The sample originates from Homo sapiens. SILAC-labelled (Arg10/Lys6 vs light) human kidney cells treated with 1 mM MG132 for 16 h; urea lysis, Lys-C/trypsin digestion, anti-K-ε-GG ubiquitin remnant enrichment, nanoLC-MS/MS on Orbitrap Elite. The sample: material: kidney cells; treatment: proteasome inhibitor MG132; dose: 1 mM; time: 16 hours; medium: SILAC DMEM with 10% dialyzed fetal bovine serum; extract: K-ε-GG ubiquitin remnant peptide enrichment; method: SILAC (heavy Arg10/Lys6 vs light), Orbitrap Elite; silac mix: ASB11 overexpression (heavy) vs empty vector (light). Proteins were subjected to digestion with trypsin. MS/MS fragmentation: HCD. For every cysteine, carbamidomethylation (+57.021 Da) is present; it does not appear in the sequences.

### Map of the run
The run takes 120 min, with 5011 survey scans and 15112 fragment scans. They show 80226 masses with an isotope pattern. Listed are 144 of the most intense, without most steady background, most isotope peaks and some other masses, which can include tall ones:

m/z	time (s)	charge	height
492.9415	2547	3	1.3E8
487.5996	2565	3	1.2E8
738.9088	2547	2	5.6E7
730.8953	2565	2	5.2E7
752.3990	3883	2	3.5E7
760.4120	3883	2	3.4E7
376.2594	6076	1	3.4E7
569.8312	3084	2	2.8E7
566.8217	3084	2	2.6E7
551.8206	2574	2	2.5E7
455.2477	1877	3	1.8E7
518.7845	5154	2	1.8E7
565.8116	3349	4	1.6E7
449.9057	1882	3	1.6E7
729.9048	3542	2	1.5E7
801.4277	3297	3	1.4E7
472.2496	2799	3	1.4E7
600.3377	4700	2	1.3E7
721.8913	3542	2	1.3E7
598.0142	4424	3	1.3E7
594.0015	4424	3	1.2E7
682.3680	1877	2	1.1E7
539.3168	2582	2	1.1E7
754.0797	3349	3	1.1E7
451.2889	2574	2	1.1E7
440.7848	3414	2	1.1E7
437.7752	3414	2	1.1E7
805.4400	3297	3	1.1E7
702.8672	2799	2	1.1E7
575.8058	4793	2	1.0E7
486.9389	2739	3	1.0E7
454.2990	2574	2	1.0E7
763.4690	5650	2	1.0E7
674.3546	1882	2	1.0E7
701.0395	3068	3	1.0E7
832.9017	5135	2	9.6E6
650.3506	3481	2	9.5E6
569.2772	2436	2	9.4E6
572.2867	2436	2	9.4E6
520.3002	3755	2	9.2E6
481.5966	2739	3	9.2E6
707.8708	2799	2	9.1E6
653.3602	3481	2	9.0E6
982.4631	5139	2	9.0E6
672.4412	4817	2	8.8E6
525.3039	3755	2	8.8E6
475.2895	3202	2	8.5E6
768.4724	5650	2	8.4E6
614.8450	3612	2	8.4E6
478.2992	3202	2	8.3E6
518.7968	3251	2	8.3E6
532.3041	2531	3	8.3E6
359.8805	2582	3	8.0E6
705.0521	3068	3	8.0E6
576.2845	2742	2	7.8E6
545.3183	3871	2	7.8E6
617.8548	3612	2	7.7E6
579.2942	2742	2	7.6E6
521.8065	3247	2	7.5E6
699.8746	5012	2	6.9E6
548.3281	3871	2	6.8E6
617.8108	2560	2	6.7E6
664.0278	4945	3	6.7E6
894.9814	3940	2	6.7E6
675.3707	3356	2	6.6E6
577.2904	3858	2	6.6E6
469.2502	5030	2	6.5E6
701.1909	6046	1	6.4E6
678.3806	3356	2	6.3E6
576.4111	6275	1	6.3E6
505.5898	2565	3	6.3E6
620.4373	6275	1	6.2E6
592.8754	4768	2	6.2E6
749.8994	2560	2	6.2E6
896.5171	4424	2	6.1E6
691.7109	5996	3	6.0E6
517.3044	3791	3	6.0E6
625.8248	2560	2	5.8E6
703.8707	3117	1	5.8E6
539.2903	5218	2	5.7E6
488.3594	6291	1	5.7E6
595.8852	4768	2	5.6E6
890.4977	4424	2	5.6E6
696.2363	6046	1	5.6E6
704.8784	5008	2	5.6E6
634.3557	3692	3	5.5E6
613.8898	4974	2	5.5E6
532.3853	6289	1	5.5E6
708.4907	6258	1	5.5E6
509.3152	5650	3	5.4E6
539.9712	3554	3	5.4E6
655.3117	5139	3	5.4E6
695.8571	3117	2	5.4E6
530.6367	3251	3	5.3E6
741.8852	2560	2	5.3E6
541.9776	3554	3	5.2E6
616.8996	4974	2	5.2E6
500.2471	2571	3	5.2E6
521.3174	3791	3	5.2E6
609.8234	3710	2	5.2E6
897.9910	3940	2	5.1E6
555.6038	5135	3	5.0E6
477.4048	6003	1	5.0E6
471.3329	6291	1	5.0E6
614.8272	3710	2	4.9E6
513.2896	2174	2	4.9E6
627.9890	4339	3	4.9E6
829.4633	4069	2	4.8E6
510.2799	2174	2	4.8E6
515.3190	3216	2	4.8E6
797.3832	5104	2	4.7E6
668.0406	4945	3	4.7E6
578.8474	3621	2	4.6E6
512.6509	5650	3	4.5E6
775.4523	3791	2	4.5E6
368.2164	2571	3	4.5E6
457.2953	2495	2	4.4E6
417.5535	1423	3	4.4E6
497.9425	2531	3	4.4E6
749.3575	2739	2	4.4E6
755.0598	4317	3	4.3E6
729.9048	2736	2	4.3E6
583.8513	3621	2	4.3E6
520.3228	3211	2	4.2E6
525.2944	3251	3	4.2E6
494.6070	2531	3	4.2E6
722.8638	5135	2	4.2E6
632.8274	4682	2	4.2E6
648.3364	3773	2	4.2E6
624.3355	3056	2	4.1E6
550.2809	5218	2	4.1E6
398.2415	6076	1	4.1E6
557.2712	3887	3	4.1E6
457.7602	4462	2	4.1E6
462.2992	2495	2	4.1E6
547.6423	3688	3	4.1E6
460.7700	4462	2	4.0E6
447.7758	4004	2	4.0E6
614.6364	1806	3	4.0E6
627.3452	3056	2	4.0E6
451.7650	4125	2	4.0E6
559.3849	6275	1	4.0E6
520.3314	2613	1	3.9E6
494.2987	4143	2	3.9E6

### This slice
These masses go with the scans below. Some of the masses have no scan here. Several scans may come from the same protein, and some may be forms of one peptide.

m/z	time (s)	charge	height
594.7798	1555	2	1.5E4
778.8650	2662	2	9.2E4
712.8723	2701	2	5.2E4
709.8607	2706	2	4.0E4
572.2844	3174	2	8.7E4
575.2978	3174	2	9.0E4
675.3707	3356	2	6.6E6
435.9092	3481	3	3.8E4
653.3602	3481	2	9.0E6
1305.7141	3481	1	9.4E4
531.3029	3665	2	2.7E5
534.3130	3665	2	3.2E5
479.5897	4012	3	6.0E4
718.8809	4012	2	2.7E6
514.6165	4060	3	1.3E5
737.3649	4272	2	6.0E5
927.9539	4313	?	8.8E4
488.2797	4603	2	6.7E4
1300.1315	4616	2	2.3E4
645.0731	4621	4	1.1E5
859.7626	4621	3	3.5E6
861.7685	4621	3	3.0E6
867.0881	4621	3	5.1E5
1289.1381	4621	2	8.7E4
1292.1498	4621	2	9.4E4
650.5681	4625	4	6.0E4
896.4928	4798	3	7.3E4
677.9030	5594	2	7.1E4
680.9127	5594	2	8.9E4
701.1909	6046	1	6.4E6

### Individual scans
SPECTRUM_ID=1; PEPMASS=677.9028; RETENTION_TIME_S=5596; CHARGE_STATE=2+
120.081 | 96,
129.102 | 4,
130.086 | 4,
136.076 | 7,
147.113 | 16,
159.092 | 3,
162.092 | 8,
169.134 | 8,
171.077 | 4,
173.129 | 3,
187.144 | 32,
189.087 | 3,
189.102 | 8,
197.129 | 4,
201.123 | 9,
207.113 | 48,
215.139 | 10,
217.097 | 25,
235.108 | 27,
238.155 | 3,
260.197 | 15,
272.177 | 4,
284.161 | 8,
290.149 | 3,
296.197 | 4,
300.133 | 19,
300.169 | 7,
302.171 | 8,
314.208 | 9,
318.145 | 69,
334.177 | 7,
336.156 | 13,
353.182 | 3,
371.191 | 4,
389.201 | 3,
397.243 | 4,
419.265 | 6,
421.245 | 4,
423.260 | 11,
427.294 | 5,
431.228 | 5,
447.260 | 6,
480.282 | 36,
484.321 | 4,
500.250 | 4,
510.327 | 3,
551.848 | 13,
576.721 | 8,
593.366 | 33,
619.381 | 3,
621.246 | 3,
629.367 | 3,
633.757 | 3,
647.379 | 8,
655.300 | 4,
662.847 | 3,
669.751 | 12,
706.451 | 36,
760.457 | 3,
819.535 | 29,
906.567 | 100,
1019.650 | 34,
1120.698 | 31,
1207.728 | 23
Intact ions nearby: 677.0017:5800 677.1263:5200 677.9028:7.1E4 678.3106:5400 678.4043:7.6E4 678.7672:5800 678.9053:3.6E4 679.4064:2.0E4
Likeliest peptide: FSTLSLLLGYLK
Estimated confidence: very high
Source protein: TELO2-interacting protein 1 homolog (TTI1, O43156)
Identified fragments: y8 906.567 | F immonium 120.081 | b3-H2O 318.145 | a2 207.113 | y4 480.282 | y6 706.451 | y9 1019.650 | y5 593.366 | int. TL-CO 187.144 | y10 1120.698 | y7 819.535 | b2 235.108 | b2-H2O 217.097 | y11 1207.728 | y1 147.113 | y2 260.197 | y10-H2O^2 551.848 | b3 336.156 | y3 423.260 | int. TL 215.139 | int. LSL 314.208 | int. LS 201.123 | int. STL-H2O 284.161 | int. STL 302.171 | int. LGY 334.177 | Y immonium 136.076 | int. LLGY 447.260 | b4-H2O 431.228 | int. LSLL 427.294 | y1-H2O 129.102 | y1-NH3 130.086 | int. TL-H2O 197.129 | int. ST-H2O 171.077 | int. LSL-H2O 296.197 | int. LS-CO 173.129 | int. ST 189.087 | int. STLS 389.201 | y9^2 510.327

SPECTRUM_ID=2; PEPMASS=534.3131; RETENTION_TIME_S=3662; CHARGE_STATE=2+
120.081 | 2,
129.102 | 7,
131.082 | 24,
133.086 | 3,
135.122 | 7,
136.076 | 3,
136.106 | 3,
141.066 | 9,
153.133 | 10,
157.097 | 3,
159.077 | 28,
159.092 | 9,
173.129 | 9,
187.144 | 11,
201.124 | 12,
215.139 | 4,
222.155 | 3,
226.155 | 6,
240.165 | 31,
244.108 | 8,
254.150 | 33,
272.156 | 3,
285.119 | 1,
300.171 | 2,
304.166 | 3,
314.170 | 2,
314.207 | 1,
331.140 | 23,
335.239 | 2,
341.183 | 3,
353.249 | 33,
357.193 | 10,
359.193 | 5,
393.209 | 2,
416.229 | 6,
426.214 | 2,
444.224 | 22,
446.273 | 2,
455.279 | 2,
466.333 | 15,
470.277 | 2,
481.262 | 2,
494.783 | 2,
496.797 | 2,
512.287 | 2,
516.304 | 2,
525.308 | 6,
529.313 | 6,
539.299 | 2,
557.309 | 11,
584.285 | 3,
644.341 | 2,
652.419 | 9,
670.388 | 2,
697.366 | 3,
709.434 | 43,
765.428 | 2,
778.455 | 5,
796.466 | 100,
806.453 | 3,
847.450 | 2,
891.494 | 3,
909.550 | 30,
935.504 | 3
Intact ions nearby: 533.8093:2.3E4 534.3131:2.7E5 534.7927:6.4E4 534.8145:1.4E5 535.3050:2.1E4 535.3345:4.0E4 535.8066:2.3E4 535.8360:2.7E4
Likeliest peptide: GTLSGWILSK(+6)
Estimated confidence: very high
Source protein: Calnexin (CANX, P27824)
Identified fragments: y7 796.466 | y6 709.434 | b3-H2O 254.150 | y3 353.249 | y2 240.165 | y8 909.550 | b2 159.077 | a2 131.082 | int. SGW 331.140 | int. LSGW 444.224 | y4 466.333 | int. LS 201.124 | int. TL-CO 187.144 | y1 153.133 | int. GWI 357.193 | W immonium 159.092 | int. LS-CO 173.129 | b2-H2O 141.066 | y5 652.419 | int. GW 244.108 | y1-H2O 135.122 | prec-H2O^2 525.308 | y7-H2O 778.455 | b4 359.193 | int. TL 215.139 | y1-NH3 136.106 | y2-H2O 222.155 | b7-H2O 697.366 | b4-H2O 341.183 | b6-H2O 584.285 | y8-H2O^2 446.273 | int. GWIL 470.277 | y8^2 455.279 | y3-H2O 335.239 | int. WI 300.171 | y9-H2O^2 496.797 | int. ILS 314.207

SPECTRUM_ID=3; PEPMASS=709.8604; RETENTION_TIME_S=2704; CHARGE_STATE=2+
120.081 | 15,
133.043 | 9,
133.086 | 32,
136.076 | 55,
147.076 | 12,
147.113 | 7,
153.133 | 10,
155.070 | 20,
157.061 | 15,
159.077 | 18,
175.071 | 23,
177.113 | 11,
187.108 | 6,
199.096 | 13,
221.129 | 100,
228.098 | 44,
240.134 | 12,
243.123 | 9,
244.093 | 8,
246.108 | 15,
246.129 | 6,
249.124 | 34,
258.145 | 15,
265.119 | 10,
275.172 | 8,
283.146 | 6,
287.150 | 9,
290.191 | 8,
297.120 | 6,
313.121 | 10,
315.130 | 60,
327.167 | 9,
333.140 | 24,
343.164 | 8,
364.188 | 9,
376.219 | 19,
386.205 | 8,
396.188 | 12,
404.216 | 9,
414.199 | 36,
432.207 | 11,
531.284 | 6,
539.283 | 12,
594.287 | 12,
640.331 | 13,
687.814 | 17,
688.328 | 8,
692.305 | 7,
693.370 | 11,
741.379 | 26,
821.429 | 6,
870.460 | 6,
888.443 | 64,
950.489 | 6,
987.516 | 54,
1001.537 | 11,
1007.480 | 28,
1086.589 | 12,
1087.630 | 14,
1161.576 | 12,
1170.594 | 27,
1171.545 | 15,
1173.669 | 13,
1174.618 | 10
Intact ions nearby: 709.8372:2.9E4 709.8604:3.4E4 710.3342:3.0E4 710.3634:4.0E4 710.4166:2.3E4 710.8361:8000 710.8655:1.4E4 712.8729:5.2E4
Likeliest peptide: SSASVVFTTYTQK
Estimated confidence: very high
Source protein: Golgi to ER traffic protein 4 homolog (GET4, Q7L5D6)
Identified fragments: int. FT-CO 221.129 | y7 888.443 | b4-H2O 315.130 | Y immonium 136.076 | y8 987.516 | b3-H2O 228.098 | b5-H2O 414.199 | int. FT 249.124 | y6 741.379 | b4 333.140 | b2 175.071 | y3 376.219 | int. SA 159.077 | b2-H2O 157.061 | y2-NH3 258.145 | b3 246.108 | F immonium 120.081 | y5 640.331 | y9 1086.589 | a2 147.076 | y4 539.283 | b5 432.207 | int. TY 265.119 | a5 404.216 | y2 275.172 | y1 147.113 | int. SV 187.108 | b6 531.284

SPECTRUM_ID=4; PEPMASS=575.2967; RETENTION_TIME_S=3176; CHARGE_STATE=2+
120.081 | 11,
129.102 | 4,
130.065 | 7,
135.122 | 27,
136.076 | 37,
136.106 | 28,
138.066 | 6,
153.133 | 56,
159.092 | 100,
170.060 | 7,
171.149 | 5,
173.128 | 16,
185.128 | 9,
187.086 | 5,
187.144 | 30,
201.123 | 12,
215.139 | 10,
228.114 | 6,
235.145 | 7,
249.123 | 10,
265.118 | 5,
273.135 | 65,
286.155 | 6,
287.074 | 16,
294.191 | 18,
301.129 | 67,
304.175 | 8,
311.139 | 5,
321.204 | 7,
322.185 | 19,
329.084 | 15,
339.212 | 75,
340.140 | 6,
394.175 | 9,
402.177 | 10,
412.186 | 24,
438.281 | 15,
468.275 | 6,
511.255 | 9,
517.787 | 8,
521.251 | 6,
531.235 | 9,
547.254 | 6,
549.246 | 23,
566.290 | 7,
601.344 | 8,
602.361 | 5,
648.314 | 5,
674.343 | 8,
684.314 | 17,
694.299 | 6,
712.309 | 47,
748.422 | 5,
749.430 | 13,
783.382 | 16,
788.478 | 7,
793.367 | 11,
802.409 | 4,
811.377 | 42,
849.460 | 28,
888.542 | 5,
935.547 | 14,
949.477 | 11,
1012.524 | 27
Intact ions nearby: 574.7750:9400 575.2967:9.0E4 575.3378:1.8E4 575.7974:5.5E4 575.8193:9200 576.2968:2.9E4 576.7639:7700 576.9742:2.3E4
Likeliest peptide: HYTFYVWK(+6)
Estimated confidence: very high
Source protein: Dol-P-Glc:Glc(2)Man(9)GlcNAc(2)-PP-Dol alpha-1,2-glucosyltransferase (ALG10, Q5BKT4) (or a close relative)
Identified fragments: W immonium 159.092 | y2 339.212 | b2 301.129 | a2 273.135 | y1 153.133 | b5 712.309 | b6 811.377 | Y immonium 136.076 | y6 849.460 | y1-NH3 136.106 | y7 1012.524 | y1-H2O 135.122 | int. YTF 412.186 | b4 549.246 | y2-NH3 322.185 | a5 684.314 | a6 783.382 | y3 438.281 | F immonium 120.081 | b6-H2O 793.367 | b3 402.177 | int. TF 249.123 | int. YTF-H2O 394.175 | int. TFYV 511.255 | b4-H2O 531.235 | y4 601.344 | y2-H2O 321.204 | prec-H2O^2 566.290 | b5-H2O 694.299 | a4 521.251 | int. VW 286.155 | int. YT 265.118 | int. FY 311.139

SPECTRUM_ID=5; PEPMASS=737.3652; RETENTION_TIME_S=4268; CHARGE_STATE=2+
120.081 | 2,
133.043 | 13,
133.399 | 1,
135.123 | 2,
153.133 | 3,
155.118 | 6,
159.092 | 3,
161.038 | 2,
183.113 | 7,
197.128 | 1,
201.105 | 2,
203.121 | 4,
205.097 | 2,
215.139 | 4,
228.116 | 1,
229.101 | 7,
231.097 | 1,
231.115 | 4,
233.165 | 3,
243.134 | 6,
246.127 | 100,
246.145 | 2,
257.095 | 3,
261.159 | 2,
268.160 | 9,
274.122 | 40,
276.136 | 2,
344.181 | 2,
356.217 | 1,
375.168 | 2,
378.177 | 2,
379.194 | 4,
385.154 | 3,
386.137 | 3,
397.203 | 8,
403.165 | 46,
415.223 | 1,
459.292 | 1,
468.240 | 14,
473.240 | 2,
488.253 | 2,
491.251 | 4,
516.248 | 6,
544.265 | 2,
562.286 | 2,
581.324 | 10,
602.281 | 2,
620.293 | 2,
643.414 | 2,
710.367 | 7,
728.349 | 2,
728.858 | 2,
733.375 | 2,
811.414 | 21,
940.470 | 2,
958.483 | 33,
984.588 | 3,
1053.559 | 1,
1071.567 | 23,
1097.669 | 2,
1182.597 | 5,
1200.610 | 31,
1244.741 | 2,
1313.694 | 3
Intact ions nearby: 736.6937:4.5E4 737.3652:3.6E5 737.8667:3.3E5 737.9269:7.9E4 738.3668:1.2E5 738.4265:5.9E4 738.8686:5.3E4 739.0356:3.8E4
Likeliest peptide: CLELFTELAEDK(+6)
Estimated confidence: very high
Source protein: Heat shock protein HSP 90-alpha (HSP90AA1, P07900)
Identified fragments: a2 246.127 | b3 403.165 | b2 274.122 | y8 958.483 | y10 1200.610 | y9 1071.567 | y7 811.414 | y4 468.240 | a1 133.043 | y5 581.324 | y2 268.160 | y3 397.203 | y6 710.367 | b4 516.248 | int. LE 243.134 | y10-H2O 1182.597 | y3-H2O 379.194 | int. LE-CO 215.139 | int. ELFT 491.251 | int. LF-CO 233.165 | y1 153.133 | y11 1313.694 | b3-H2O 385.154 | int. TEL 344.181 | a3 375.168 | y1-H2O 135.123 | F immonium 120.081 | prec-NH3^2 728.858 | int. LF 261.159 | a4 488.253 | y8-H2O 940.470 | int. LEL 356.217 | int. TE 231.097 | int. TELA 415.223 | y9-H2O 1053.559

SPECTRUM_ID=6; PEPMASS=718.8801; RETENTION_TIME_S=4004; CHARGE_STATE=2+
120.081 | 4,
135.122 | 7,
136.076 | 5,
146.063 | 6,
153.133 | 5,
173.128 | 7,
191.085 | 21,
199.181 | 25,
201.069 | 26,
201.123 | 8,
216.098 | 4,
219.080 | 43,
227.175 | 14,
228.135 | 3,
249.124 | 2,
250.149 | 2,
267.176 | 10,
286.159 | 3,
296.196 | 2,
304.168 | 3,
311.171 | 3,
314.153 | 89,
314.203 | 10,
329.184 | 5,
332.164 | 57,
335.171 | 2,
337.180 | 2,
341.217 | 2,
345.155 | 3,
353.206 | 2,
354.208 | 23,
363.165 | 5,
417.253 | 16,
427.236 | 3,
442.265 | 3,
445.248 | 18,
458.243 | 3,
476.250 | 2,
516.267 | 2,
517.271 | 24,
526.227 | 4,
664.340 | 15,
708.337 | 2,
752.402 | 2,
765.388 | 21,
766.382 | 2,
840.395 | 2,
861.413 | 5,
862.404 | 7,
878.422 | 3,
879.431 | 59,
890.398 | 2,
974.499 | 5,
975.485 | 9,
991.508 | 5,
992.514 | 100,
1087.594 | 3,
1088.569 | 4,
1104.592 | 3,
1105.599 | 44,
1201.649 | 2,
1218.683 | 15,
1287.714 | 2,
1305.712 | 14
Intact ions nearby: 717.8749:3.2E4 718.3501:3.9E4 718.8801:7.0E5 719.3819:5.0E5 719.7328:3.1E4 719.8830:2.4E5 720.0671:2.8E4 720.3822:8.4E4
Likeliest peptide: MSLIINTFYSNK(+6)
Estimated confidence: very high
Source protein: Heat shock protein HSP 90-alpha (HSP90AA1, P07900) (or a close relative)
Identified fragments: y8 992.514 | b3-H2O 314.153 | y7 879.431 | b3 332.164 | y9 1105.599 | b2 219.080 | b2-H2O 201.069 | int. LI-CO 199.181 | y4 517.271 | y3 354.208 | y6 765.388 | a2 191.085 | b4 445.248 | a4 417.253 | y10 1218.683 | y5 664.340 | y11 1305.712 | int. LI 227.175 | y2 267.176 | int. SLI 314.203 | y8-NH3 975.485 | int. SL 201.123 | int. SL-CO 173.128 | y1-H2O 135.122 | y7-NH3 862.404 | int. INT 329.184 | Y immonium 136.076 | int. NTF 363.165 | y8-H2O 974.499 | y1 153.133 | y7-H2O 861.413 | y9-NH3 1088.569 | int. NTFY 526.227 | F immonium 120.081 | int. NT 216.098 | b4-H2O 427.236 | int. INT-H2O 311.171 | int. IN 228.135 | y9-H2O 1087.594 | a3 304.168 | int. IINT 442.265 | int. NTF-H2O 345.155 | int. TF 249.124 | y3-NH3 337.180 | int. INTF 476.250 | y6 M+1 766.382 | y2-NH3 250.149 | int. SLI-H2O 296.196 | y10-NH3 1201.649 | y11-H2O 1287.714 | int. IIN 341.217

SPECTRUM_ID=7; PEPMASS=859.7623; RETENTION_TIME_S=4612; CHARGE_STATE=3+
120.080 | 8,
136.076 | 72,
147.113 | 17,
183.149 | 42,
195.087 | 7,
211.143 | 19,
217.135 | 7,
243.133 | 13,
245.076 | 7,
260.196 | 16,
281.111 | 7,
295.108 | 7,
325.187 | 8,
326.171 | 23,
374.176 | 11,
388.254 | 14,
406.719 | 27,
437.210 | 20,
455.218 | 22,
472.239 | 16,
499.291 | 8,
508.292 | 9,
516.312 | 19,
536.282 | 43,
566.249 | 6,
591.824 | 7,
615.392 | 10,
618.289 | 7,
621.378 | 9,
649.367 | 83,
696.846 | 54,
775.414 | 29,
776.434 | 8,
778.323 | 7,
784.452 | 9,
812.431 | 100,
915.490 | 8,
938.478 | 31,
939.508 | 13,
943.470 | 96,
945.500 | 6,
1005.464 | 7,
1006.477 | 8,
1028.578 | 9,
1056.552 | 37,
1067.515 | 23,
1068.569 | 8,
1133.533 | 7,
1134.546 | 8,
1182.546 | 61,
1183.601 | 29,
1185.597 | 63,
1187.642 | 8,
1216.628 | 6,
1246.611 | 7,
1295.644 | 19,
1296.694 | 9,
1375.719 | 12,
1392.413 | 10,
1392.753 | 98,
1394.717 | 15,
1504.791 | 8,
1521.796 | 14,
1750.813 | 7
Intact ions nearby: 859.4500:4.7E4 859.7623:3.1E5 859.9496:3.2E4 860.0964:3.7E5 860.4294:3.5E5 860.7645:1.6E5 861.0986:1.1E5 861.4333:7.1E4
Likeliest peptide: HGLEVIYMIEPIDEYCVQQLK
Estimated confidence: very high
Source protein: Heat shock protein HSP 90-alpha (HSP90AA1, P07900)
Identified fragments: b7 812.431 | b8 943.470 | b6 649.367 | Y immonium 136.076 | b10 1185.597 | y9 1182.546 | y11^2 696.846 | b5 536.282 | int. PI-CO 183.149 | b9 1056.552 | y7 938.478 | y6 775.414 | b7^2 406.719 | y8 1067.515 | int. PID 326.171 | int. EPID 455.218 | b4 437.210 | y4 516.312 | int. PI 211.143 | y1 147.113 | b8^2 472.239 | y2 260.196 | y3 388.254 | int. LE 243.133 | int. MIE 374.176 | a5 508.292 | a6 621.378 | y4-NH3 499.291 | b6^2 325.187 | int. DE 245.076 | b2 195.087 | int. YM 295.108

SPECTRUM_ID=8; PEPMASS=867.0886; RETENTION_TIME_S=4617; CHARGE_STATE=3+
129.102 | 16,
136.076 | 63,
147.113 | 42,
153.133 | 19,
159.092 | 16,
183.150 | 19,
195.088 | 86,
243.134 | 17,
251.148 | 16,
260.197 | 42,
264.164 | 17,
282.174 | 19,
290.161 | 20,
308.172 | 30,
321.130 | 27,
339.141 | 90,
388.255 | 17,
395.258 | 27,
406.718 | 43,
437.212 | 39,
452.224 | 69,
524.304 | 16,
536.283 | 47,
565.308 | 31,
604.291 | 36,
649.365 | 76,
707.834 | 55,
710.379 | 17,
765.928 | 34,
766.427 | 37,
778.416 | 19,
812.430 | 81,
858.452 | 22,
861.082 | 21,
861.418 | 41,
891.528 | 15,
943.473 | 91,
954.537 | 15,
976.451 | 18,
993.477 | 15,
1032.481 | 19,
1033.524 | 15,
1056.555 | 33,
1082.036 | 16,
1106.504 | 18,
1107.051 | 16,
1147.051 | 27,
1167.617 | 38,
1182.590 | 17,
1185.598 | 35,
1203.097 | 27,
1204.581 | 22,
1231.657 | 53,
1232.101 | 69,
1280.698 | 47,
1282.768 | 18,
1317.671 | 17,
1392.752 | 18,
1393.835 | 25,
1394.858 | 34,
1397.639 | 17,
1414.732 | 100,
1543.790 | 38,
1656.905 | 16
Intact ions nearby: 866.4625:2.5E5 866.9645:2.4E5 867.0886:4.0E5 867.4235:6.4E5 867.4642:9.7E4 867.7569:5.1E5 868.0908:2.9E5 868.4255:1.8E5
Relative to scan 7, the neutral mass is about 21.98 Da heavier. The peaks in common include scan 7's b7, b7^2, b8, b9, b10, y1, y2 and y3. Shifted by that mass, divided by the ion's charge: that scan's y11^2 to 707.834.
Likeliest peptide: HGLEVIYMIEPIDEYCVQQLK + a sodium ion in place of a proton (+21.982 Da) (site open)
Estimated confidence: high
Source protein: Heat shock protein HSP 90-alpha (HSP90AA1, P07900)
Identified fragments: b8 943.473 | b2 195.088 | b7 812.430 | b6 649.365 | Y immonium 136.076 | y11^2 707.834 | b5 536.283 | b7^2 406.718 | y2 260.197 | y1 147.113 | prec-NH3^3 861.418 | b4 437.212 | b10 1185.598 | b9 1056.555 | b3 308.172 | y19^2 1203.097 | prec-H2O^3 861.082 | b3-H2O 290.161 | b18^2 1106.504 | int. LE 243.134 | y11-NH3 1397.639 | y3 388.255 | y1-H2O 129.102 | y17^2 1082.036

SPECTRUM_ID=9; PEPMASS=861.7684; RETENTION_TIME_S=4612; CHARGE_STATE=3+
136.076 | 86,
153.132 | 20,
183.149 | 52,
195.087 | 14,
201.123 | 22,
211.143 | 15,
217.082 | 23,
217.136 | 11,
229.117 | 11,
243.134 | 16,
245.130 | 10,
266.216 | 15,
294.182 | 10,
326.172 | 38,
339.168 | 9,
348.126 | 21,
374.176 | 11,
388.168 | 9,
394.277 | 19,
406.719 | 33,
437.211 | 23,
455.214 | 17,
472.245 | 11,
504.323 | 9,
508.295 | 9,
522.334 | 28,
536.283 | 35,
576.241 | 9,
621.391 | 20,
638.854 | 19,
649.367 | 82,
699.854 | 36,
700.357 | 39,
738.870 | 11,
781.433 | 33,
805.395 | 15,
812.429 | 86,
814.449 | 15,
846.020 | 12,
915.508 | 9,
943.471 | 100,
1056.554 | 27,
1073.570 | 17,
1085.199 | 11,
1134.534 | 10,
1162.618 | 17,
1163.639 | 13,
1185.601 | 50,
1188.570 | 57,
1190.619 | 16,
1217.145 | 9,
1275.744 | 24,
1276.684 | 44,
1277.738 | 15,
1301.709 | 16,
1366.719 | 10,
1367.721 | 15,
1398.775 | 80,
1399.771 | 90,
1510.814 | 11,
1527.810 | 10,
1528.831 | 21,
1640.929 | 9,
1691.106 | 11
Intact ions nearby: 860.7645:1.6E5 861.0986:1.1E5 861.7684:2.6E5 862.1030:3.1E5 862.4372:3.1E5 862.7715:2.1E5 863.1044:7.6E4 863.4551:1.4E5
Against scan 7, this peptide measures about 6.02 Da heavier. Recurring here: that scan's b5, b6, b7, b7^2, b8, b8^2, b9 and b10. Moved by the same mass: that scan's y1 to 153.132, y2 to 266.216, y3 to 394.277, y4 to 522.334, y6 to 781.433.
Likeliest peptide: HGLEVIYMIEPIDEYCVQQLK(+6)
Estimated confidence: very high
Source protein: Heat shock protein HSP 90-alpha (HSP90AA1, P07900)
Identified fragments: b8 943.471 | Y immonium 136.076 | b7 812.429 | b6 649.367 | y9 1188.570 | int. PI-CO 183.149 | b10 1185.601 | y11^2 M+1 700.357 | int. PID 326.172 | y11^2 699.854 | b5 536.283 | b7^2 406.719 | y6 781.433 | y4 522.334 | b9 1056.554 | b4 437.211 | int. EV-CO 201.123 | y1 153.132 | y3 394.277 | int. EPID 455.214 | int. LE 243.134 | int. PI 211.143 | y2 266.216 | b2 195.087 | int. MI-CO 217.136 | b8^2 472.245 | int. MIE 374.176 | int. EV 229.117 | int. MI 245.130 | a5 508.295 | int. CVQ 388.168 | y4-H2O 504.323

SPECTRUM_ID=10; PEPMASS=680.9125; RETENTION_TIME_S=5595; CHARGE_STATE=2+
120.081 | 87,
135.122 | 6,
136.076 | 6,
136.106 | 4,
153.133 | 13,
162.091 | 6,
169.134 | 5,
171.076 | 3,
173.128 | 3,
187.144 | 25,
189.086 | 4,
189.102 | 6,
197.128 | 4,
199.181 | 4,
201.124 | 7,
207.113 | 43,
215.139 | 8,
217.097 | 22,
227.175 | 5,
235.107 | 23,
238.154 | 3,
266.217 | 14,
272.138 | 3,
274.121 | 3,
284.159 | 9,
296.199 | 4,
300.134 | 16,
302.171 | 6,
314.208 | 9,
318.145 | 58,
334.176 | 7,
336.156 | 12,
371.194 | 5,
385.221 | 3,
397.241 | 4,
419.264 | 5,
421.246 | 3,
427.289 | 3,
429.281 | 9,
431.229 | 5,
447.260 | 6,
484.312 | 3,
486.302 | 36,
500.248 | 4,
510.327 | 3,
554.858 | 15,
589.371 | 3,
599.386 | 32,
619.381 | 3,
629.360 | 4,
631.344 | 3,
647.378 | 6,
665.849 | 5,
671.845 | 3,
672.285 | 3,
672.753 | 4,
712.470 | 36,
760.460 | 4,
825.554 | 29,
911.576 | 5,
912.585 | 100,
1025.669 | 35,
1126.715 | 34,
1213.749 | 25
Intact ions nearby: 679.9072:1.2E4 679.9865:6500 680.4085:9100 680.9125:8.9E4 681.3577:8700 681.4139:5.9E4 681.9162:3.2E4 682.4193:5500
Relative to scan 1, this peptide measures about 6.02 Da heavier. The peaks in common include that scan's b2 and b3. Shifted by that mass: scan 1's y1 to 153.133, y2 to 266.217, y3 to 429.281, y4 to 486.302, y5 to 599.386.
Likeliest peptide: FSTLSLLLGYLK(+6)
Estimated confidence: very high
Source protein: TELO2-interacting protein 1 homolog (TTI1, O43156)
Identified fragments: y8 912.585 | F immonium 120.081 | b3-H2O 318.145 | a2 207.113 | y6 712.470 | y4 486.302 | y9 1025.669 | y10 1126.715 | y5 599.386 | y7 825.554 | y11 1213.749 | int. TL-CO 187.144 | b2 235.107 | b2-H2O 217.097 | y10-H2O^2 554.858 | y2 266.217 | y1 153.133 | b3 336.156 | y3 429.281 | int. STL-H2O 284.159 | int. LSL 314.208 | int. TL 215.139 | int. LGY 334.176 | int. LS 201.124 | Y immonium 136.076 | int. LLGY 447.260 | int. STL 302.171 | y1-H2O 135.122 | b4-H2O 431.229 | int. LL 227.175 | y1-NH3 136.106 | int. LL-CO 199.181 | int. ST 189.086 | int. LSL-H2O 296.199 | int. TL-H2O 197.128 | int. ST-H2O 171.076 | int. LS-CO 173.128 | int. LSLL 427.289 | b6-H2O 631.344

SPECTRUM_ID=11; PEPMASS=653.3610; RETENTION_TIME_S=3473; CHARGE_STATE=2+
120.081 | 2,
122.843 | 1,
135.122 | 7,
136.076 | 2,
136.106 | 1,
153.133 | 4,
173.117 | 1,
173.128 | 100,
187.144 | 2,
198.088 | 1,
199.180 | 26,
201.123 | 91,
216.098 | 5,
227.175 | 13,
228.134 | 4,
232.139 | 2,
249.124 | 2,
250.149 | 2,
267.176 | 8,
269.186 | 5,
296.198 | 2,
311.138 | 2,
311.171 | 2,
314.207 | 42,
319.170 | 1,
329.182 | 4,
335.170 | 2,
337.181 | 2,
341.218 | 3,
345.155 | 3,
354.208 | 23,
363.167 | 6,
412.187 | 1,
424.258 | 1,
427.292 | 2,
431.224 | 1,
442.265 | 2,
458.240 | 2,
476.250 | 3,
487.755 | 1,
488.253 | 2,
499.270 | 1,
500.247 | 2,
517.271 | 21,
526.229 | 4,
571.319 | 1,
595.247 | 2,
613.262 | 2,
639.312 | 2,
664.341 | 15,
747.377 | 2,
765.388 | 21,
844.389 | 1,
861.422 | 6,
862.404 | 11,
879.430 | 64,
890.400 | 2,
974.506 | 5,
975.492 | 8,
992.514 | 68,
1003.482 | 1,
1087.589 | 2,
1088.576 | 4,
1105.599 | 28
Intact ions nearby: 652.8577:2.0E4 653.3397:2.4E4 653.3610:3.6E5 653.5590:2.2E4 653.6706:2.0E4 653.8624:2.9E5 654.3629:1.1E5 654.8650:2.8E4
Against scan 6, this peptide measures about 131.04 Da lighter. The peaks in common include that scan's y2, y3, y4, y5, y6, y7, y8 and y9. Shifted by that mass: that scan's b3 to 201.123 (b2 here), b4 to 314.207 (b3 here).
Likeliest peptide: SLIINTFYSNK(+6)
Estimated confidence: very high
Source protein: Heat shock protein HSP 90-alpha (HSP90AA1, P07900) (or a close relative)
Identified fragments: a2 173.128 | b2 201.123 | y8 992.514 | y7 879.430 | b3 314.207 | y9 1105.599 | int. LI-CO 199.180 | y3 354.208 | y4 517.271 | y6 765.388 | y5 664.341 | int. LI 227.175 | y7-NH3 862.404 | y8-NH3 975.492 | y2 267.176 | y1-H2O 135.122 | y7-H2O 861.422 | int. NTF 363.167 | int. NT 216.098 | y8-H2O 974.506 | int. INT 329.182 | y1 153.133 | y9-NH3 1088.576 | int. NTFY 526.229 | int. IN 228.134 | int. NTF-H2O 345.155 | int. INTF 476.250 | int. IIN 341.218 | Y immonium 136.076 | b4 427.292 | y2-NH3 250.149 | F immonium 120.081 | y3-NH3 337.181 | y6-H2O 747.377 | int. IINT 442.265 | int. INT-H2O 311.171 | y4-NH3 500.247 | y9-H2O 1087.589 | int. TF 249.124 | int. FY 311.138 | b3-H2O 296.198 | y8-H2O^2 M+1 488.253 | y8-H2O^2 487.755 | int. TFY 412.187 | int. NT-H2O 198.088 | y1-NH3 136.106

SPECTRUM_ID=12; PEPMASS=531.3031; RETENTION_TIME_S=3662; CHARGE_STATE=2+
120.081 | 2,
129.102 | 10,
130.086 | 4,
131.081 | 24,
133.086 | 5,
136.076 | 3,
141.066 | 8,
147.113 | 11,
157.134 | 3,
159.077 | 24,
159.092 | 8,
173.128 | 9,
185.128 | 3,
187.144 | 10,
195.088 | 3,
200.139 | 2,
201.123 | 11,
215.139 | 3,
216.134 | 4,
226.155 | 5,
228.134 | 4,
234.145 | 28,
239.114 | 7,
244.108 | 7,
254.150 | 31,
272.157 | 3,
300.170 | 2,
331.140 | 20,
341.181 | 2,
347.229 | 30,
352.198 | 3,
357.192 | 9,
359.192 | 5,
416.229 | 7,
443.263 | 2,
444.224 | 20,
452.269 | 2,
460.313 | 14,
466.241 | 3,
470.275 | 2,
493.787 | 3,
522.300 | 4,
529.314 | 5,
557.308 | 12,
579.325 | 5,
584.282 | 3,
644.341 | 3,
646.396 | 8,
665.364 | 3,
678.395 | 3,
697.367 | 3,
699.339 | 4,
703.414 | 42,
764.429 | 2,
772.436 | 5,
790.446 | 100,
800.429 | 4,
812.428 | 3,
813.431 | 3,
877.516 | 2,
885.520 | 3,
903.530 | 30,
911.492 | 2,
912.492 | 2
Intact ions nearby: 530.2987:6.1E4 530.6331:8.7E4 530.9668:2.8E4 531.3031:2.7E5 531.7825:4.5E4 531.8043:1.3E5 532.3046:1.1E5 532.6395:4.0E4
Compared with scan 2, this peptide measures about 6.02 Da lighter. Shared peaks include scan 2's b2 and b4. Moved by the same mass: that scan's y1 to 147.113, y2 to 234.145, y3 to 347.229, y4 to 460.313, y5 to 646.396.
Likeliest peptide: GTLSGWILSK
Estimated confidence: very high
Source protein: Calnexin (CANX, P27824)
Identified fragments: y7 790.446 | y6 703.414 | b3-H2O 254.150 | y8 903.530 | y3 347.229 | y2 234.145 | b2 159.077 | a2 131.081 | int. SGW 331.140 | int. LSGW 444.224 | y4 460.313 | int. LS 201.123 | y1 147.113 | int. TL-CO 187.144 | y1-H2O 129.102 | int. GWI 357.192 | int. LS-CO 173.128 | b2-H2O 141.066 | W immonium 159.092 | y5 646.396 | int. GW 244.108 | b4 359.192 | y7-H2O 772.436 | prec-H2O^2 522.300 | y1-NH3 130.086 | y2-H2O 216.134 | int. TL 215.139 | b3 272.157 | b6-H2O 584.282 | y9-H2O^2 493.787 | y8-H2O 885.520 | b7-H2O 697.367 | int. GWIL 470.275 | y8^2 452.269 | y8-H2O^2 443.263 | b4-H2O 341.181 | int. WI 300.170

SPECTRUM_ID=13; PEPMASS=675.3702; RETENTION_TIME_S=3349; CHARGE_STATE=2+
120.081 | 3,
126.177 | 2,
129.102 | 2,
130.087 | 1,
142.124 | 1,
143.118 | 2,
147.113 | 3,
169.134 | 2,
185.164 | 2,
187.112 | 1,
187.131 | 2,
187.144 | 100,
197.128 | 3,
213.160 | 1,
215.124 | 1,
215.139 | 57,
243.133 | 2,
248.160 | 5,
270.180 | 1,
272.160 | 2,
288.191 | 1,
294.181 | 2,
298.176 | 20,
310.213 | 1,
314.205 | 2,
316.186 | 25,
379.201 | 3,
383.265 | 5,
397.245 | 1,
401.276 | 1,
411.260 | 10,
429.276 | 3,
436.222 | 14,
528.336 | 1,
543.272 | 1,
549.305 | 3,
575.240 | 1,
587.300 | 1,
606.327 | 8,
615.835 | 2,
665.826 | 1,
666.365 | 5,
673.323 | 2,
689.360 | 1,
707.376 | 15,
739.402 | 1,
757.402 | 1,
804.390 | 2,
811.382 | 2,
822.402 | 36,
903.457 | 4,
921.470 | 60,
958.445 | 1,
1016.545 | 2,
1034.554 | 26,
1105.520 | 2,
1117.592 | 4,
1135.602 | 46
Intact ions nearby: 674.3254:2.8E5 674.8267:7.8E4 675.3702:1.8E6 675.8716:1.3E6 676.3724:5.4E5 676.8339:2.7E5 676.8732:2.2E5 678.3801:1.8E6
Likeliest peptide: TLTIVDTGIGMTK
Estimated confidence: low
Other possibilities: TLTLVDTGIGMTK, low
I/L variants: identical fragment masses.
Source protein: Heat shock protein HSP 90-alpha (HSP90AA1, P07900) (or a close relative)
Identified fragments (first sequence): a2 187.144 | y9 921.470 | b2 215.139 | y11 1135.602 | y8 822.402 | y10 1034.554 | b3 316.186 | b3-H2O 298.176 | y7 707.376 | y4 436.222 | b4-H2O 411.260 | y6 606.327 | y2 248.160 | prec-H2O^2 666.365 | y11-H2O 1117.592 | y9-H2O 903.457 | b2-H2O 197.128 | y1 147.113 | y5 549.305 | y3 379.201 | int. TGI 272.160 | y8-H2O 804.390 | int. TIV 314.205 | y1-H2O 129.102 | int. IV-CO 185.164 | y10-H2O 1016.545 | y12-H2O^2 615.835 | int. IV 213.160 | y7-H2O 689.360 | y1-NH3 130.087 | a3 288.191 | b5 528.336

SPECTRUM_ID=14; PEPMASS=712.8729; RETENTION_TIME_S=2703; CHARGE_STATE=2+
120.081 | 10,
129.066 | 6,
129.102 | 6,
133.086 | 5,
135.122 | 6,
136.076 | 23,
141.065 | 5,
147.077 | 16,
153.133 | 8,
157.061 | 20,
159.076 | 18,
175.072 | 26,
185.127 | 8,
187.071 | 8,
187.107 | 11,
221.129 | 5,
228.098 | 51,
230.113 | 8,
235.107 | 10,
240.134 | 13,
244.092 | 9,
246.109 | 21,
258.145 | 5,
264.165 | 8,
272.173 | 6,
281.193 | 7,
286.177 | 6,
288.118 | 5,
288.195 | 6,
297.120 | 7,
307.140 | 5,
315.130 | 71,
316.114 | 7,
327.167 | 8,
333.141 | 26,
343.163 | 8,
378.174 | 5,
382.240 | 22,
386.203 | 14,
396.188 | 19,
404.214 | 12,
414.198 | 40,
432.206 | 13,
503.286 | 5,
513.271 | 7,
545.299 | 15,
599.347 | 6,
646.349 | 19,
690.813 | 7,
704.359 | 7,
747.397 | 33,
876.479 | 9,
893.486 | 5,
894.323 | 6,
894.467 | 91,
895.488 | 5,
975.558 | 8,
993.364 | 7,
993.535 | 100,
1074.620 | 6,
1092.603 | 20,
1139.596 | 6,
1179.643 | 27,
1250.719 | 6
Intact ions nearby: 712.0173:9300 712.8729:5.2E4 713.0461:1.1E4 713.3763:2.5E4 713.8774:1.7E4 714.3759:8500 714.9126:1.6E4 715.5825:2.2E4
Compared with scan 3, this peptide measures about 6.02 Da heavier. The peaks in common include that scan's b2, b3, b4 and b5. Shifted by that mass: that scan's y1 to 153.133, y2 to 281.193, y3 to 382.240, y4 to 545.299, y5 to 646.349.
Likeliest peptide: SSASVVFTTYTQK(+6)
Estimated confidence: very high
Source protein: Golgi to ER traffic protein 4 homolog (GET4, Q7L5D6)
Identified fragments: y8 993.535 | y7 894.467 | b4-H2O 315.130 | b3-H2O 228.098 | b5-H2O 414.198 | y6 747.397 | y10 1179.643 | b2 175.072 | b4 333.141 | Y immonium 136.076 | y3 382.240 | b3 246.109 | y9 1092.603 | b2-H2O 157.061 | y5 646.349 | int. SA 159.076 | a2 147.077 | y4 545.299 | int. ASV-H2O 240.134 | b5 432.206 | a5 404.214 | int. SV 187.107 | F immonium 120.081 | y1 153.133 | y2-NH3 264.165 | int. TQ 230.113 | prec-NH3^2 704.359 | y2 281.193 | b6-H2O 513.271 | int. SVV 286.177 | y1-H2O 135.122 | int. SA-H2O 141.065 | int. ASV 258.145

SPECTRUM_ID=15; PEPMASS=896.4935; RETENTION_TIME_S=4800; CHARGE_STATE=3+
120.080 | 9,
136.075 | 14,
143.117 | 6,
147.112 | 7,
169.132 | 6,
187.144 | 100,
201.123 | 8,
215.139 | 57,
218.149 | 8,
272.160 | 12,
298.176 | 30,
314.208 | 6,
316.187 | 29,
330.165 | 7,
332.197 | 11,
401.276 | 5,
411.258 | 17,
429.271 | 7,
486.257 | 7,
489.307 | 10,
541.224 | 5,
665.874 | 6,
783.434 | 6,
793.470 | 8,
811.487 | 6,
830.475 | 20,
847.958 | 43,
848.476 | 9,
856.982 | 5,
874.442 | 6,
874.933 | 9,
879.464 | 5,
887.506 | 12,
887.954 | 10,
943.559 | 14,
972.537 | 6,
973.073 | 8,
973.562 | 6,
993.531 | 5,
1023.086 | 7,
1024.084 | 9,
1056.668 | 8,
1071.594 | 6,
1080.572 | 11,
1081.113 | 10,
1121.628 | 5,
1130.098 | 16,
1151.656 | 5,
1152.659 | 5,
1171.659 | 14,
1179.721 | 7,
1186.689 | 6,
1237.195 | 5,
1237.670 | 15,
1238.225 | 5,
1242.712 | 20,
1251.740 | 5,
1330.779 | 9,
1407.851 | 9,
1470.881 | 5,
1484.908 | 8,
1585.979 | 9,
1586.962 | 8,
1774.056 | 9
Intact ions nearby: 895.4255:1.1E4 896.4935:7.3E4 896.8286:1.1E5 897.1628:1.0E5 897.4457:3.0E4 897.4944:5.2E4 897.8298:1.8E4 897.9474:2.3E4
Likeliest peptide: TLTIVDTGIGMTK(gg)ADLINNLGTIAK
Estimated confidence: low
Other possibilities: TLTLVDTGIGMTK(gg)ADLINNLGTIAK, low
I/L variants: identical fragment masses.
Source protein: Heat shock protein HSP 90-alpha (HSP90AA1, P07900) (or a close relative)
Identified fragments (first sequence): a2 187.144 | b2 215.139 | b3-H2O 298.176 | b3 316.187 | y8 830.475 | y12 1242.712 | b4-H2O 411.258 | y21^2 1130.098 | y9 943.559 | y11 1171.659 | int. TGI 272.160 | y16^2 887.506 | y20^2 1080.572 | y5 489.307 | y2-NH3 201.123 | y10 1056.668 | y14^2 793.470 | y2 218.149 | b4 429.271 | y1 147.112 | y19^2 1023.086 | y18^2 972.537 | y20-H2O^2 1071.594 | b8-H2O 783.434 | y22^2 1186.689 | y3-NH3 314.208 | y23^2 1237.195 | a4 401.276 | y21-NH3^2 1121.628

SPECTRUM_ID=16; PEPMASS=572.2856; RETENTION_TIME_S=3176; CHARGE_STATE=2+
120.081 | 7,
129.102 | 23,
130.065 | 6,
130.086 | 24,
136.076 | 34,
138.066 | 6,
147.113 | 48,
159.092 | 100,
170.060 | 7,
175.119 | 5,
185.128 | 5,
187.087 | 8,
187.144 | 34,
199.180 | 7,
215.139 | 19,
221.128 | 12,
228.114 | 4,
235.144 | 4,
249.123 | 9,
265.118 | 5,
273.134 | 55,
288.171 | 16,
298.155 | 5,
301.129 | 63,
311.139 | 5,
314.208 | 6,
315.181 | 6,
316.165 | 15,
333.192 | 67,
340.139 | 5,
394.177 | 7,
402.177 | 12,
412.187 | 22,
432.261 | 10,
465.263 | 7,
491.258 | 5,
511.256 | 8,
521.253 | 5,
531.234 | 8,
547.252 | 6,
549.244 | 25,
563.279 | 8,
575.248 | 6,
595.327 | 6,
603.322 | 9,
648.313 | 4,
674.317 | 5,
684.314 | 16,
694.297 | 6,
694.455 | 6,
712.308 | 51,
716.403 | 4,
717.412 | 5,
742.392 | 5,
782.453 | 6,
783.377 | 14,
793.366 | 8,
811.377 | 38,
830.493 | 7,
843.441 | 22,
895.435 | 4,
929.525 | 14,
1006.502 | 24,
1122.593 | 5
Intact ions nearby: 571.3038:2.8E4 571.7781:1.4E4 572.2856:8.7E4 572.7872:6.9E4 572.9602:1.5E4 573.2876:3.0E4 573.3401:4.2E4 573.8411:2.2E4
Relative to scan 4, the neutral mass is about 6.02 Da lighter. Shared peaks include scan 4's b2, b3, b4, b5 and b6. Moved by the same mass: scan 4's y1 to 147.113, y2 to 333.192, y3 to 432.261, y4 to 595.327, y6 to 843.441.
Likeliest peptide: HYTFYVWK
Estimated confidence: very high
Source protein: Dol-P-Glc:Glc(2)Man(9)GlcNAc(2)-PP-Dol alpha-1,2-glucosyltransferase (ALG10, Q5BKT4) (or a close relative)
Identified fragments: W immonium 159.092 | y2 333.192 | b2 301.129 | a2 273.134 | b5 712.308 | y1 147.113 | b6 811.377 | Y immonium 136.076 | b4 549.244 | y7 1006.502 | y1-NH3 130.086 | y1-H2O 129.102 | int. YTF 412.187 | y6 843.441 | a5 684.314 | y2-NH3 316.165 | a6 783.377 | int. TF-CO 221.128 | b3 402.177 | y3 432.261 | int. TF 249.123 | prec-H2O^2 563.279 | b6-H2O 793.366 | int. TFYV 511.256 | b4-H2O 531.234 | F immonium 120.081 | int. YTF-H2O 394.177 | int. YTFY 575.248 | b5-H2O 694.297 | y4 595.327 | y2-H2O 315.181 | y5 742.392 | int. YT 265.118 | int. FY 311.139 | a4 521.253

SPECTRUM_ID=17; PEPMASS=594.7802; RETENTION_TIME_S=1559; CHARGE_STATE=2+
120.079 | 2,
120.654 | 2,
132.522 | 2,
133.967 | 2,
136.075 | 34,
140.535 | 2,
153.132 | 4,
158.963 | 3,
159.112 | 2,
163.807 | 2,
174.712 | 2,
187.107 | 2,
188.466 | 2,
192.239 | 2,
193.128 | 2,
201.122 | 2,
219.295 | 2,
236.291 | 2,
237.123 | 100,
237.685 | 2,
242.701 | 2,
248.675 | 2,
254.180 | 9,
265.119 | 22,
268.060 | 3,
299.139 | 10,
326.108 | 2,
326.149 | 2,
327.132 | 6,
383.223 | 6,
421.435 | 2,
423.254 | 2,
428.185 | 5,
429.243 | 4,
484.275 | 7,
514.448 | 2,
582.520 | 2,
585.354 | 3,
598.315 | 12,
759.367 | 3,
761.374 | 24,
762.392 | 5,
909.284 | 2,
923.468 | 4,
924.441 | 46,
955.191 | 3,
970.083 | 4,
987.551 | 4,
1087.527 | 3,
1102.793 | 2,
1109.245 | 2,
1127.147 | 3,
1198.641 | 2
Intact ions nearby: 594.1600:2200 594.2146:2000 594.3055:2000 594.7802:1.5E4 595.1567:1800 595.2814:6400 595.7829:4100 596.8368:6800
Likeliest peptide: TYYYNTETK(+6)
Estimated confidence: very high
Source protein: Pre-mRNA-processing factor 40 homolog A (PRPF40A, O75400)
Identified fragments: a2 237.123 | y7 924.441 | Y immonium 136.075 | y6 761.374 | b2 265.119 | y5 598.315 | int. YY-CO 299.139 | y2 254.180 | y4 484.275 | y3 383.223 | int. YY 327.132 | b3 428.185 | y1 153.132 | y8 1087.527

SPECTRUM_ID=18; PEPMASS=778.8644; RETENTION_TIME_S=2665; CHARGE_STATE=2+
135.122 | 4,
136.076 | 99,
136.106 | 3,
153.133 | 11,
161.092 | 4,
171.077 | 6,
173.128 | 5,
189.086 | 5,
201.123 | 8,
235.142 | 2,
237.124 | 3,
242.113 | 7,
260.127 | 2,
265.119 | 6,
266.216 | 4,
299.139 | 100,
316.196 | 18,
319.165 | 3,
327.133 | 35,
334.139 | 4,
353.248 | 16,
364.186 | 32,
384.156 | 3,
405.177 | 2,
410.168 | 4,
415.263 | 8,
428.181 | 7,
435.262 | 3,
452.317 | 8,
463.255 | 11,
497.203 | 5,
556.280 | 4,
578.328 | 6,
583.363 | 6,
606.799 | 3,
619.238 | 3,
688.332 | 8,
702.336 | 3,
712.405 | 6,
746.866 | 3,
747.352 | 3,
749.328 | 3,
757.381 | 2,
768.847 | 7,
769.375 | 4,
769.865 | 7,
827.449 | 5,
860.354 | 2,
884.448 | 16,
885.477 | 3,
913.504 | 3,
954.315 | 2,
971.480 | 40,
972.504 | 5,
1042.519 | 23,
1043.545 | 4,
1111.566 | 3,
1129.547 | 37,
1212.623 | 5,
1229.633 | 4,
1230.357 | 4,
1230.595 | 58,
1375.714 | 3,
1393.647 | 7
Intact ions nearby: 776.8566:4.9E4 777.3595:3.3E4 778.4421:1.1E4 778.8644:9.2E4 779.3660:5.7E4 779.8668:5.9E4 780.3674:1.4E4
Likeliest peptide: YYTSASGDEMVSLK(+6)
Estimated confidence: very high
Source protein: Heat shock protein HSP 90-alpha (HSP90AA1, P07900)
Identified fragments: a2 299.139 | Y immonium 136.076 | y12 1230.595 | y9 971.480 | y11 1129.547 | b2 327.133 | y10 1042.519 | y3 353.248 | y8 884.448 | y1 153.133 | y4 452.317 | y13-H2O^2 688.332 | int. SL 201.123 | b3 428.181 | y13 1393.647 | int. TSA-H2O 242.113 | prec-H2O^2 769.865 | y6 712.405 | int. TS-H2O 171.077 | int. YT 265.119 | int. TS 189.086 | b4-H2O 497.203 | int. SL-CO 173.128 | y2 266.216 | b3-H2O 410.168 | y1-H2O 135.122 | int. TS-CO 161.092 | int. YT-CO 237.124 | y12-H2O^2 606.799 | y1-NH3 136.106 | int. TSA 260.127

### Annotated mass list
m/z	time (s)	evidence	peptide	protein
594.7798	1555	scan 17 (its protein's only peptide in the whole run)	TYYYNTETK(+6)	PRPF40A (rests on one peptide)
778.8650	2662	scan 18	YYTSASGDEMVSLK(+6)	HSP90AA1
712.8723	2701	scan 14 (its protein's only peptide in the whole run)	SSASVVFTTYTQK(+6)	GET4 (rests on one peptide)
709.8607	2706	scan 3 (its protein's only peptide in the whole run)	SSASVVFTTYTQK	GET4 (rests on one peptide)
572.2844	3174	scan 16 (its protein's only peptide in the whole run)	HYTFYVWK	ALG10 (or a close relative) (rests on one peptide)
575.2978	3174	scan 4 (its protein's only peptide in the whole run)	HYTFYVWK(+6)	ALG10 (or a close relative) (rests on one peptide)
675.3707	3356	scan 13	TLTIVDTGIGMTK (I or L uncertain)	HSP90AA1 (or a close relative)
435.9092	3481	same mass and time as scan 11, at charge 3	SLIINTFYSNK(+6)	HSP90AA1 (or a close relative)
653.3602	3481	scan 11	SLIINTFYSNK(+6)	HSP90AA1 (or a close relative)
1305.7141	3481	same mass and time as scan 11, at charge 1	SLIINTFYSNK(+6)	HSP90AA1 (or a close relative)
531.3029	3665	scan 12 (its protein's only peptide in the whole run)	GTLSGWILSK	CANX (rests on one peptide)
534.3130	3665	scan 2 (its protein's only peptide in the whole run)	GTLSGWILSK(+6)	CANX (rests on one peptide)
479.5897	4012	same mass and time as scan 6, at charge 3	MSLIINTFYSNK(+6)	HSP90AA1 (or a close relative)
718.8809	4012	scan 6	MSLIINTFYSNK(+6)	HSP90AA1 (or a close relative)
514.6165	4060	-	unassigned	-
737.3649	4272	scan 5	CLELFTELAEDK(+6)	HSP90AA1
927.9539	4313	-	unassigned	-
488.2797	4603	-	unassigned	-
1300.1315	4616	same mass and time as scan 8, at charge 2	HGLEVIYMIEPIDEYCVQQLK with a sodium ion in place of a proton (+21.982 Da); the site is not settled	HSP90AA1
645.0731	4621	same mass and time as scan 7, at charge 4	HGLEVIYMIEPIDEYCVQQLK	HSP90AA1
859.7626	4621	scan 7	HGLEVIYMIEPIDEYCVQQLK	HSP90AA1
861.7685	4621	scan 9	HGLEVIYMIEPIDEYCVQQLK(+6)	HSP90AA1
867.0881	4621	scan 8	HGLEVIYMIEPIDEYCVQQLK with a sodium ion in place of a proton (+21.982 Da); the site is not settled	HSP90AA1
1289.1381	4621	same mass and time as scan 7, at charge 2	HGLEVIYMIEPIDEYCVQQLK	HSP90AA1
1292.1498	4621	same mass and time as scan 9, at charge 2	HGLEVIYMIEPIDEYCVQQLK(+6)	HSP90AA1
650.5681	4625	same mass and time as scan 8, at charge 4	HGLEVIYMIEPIDEYCVQQLK with a sodium ion in place of a proton (+21.982 Da); the site is not settled	HSP90AA1
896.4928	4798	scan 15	TLTIVDTGIGMTK(gg)ADLINNLGTIAK (I or L uncertain)	HSP90AA1 (or a close relative)
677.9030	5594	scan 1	FSTLSLLLGYLK	TTI1
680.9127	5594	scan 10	FSTLSLLLGYLK(+6)	TTI1
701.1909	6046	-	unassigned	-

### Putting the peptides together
- Scans 5, 6, 7, 8, 9, 11, 13, 15 and 18: 7 peptides of Heat shock protein HSP 90-alpha (HSP90AA1, P07900). These scans cover residues 30-41, 88-112, 420-431, 465-478 and 514-534 of its 732 residues. 4 of the peptides could also come from a close relative.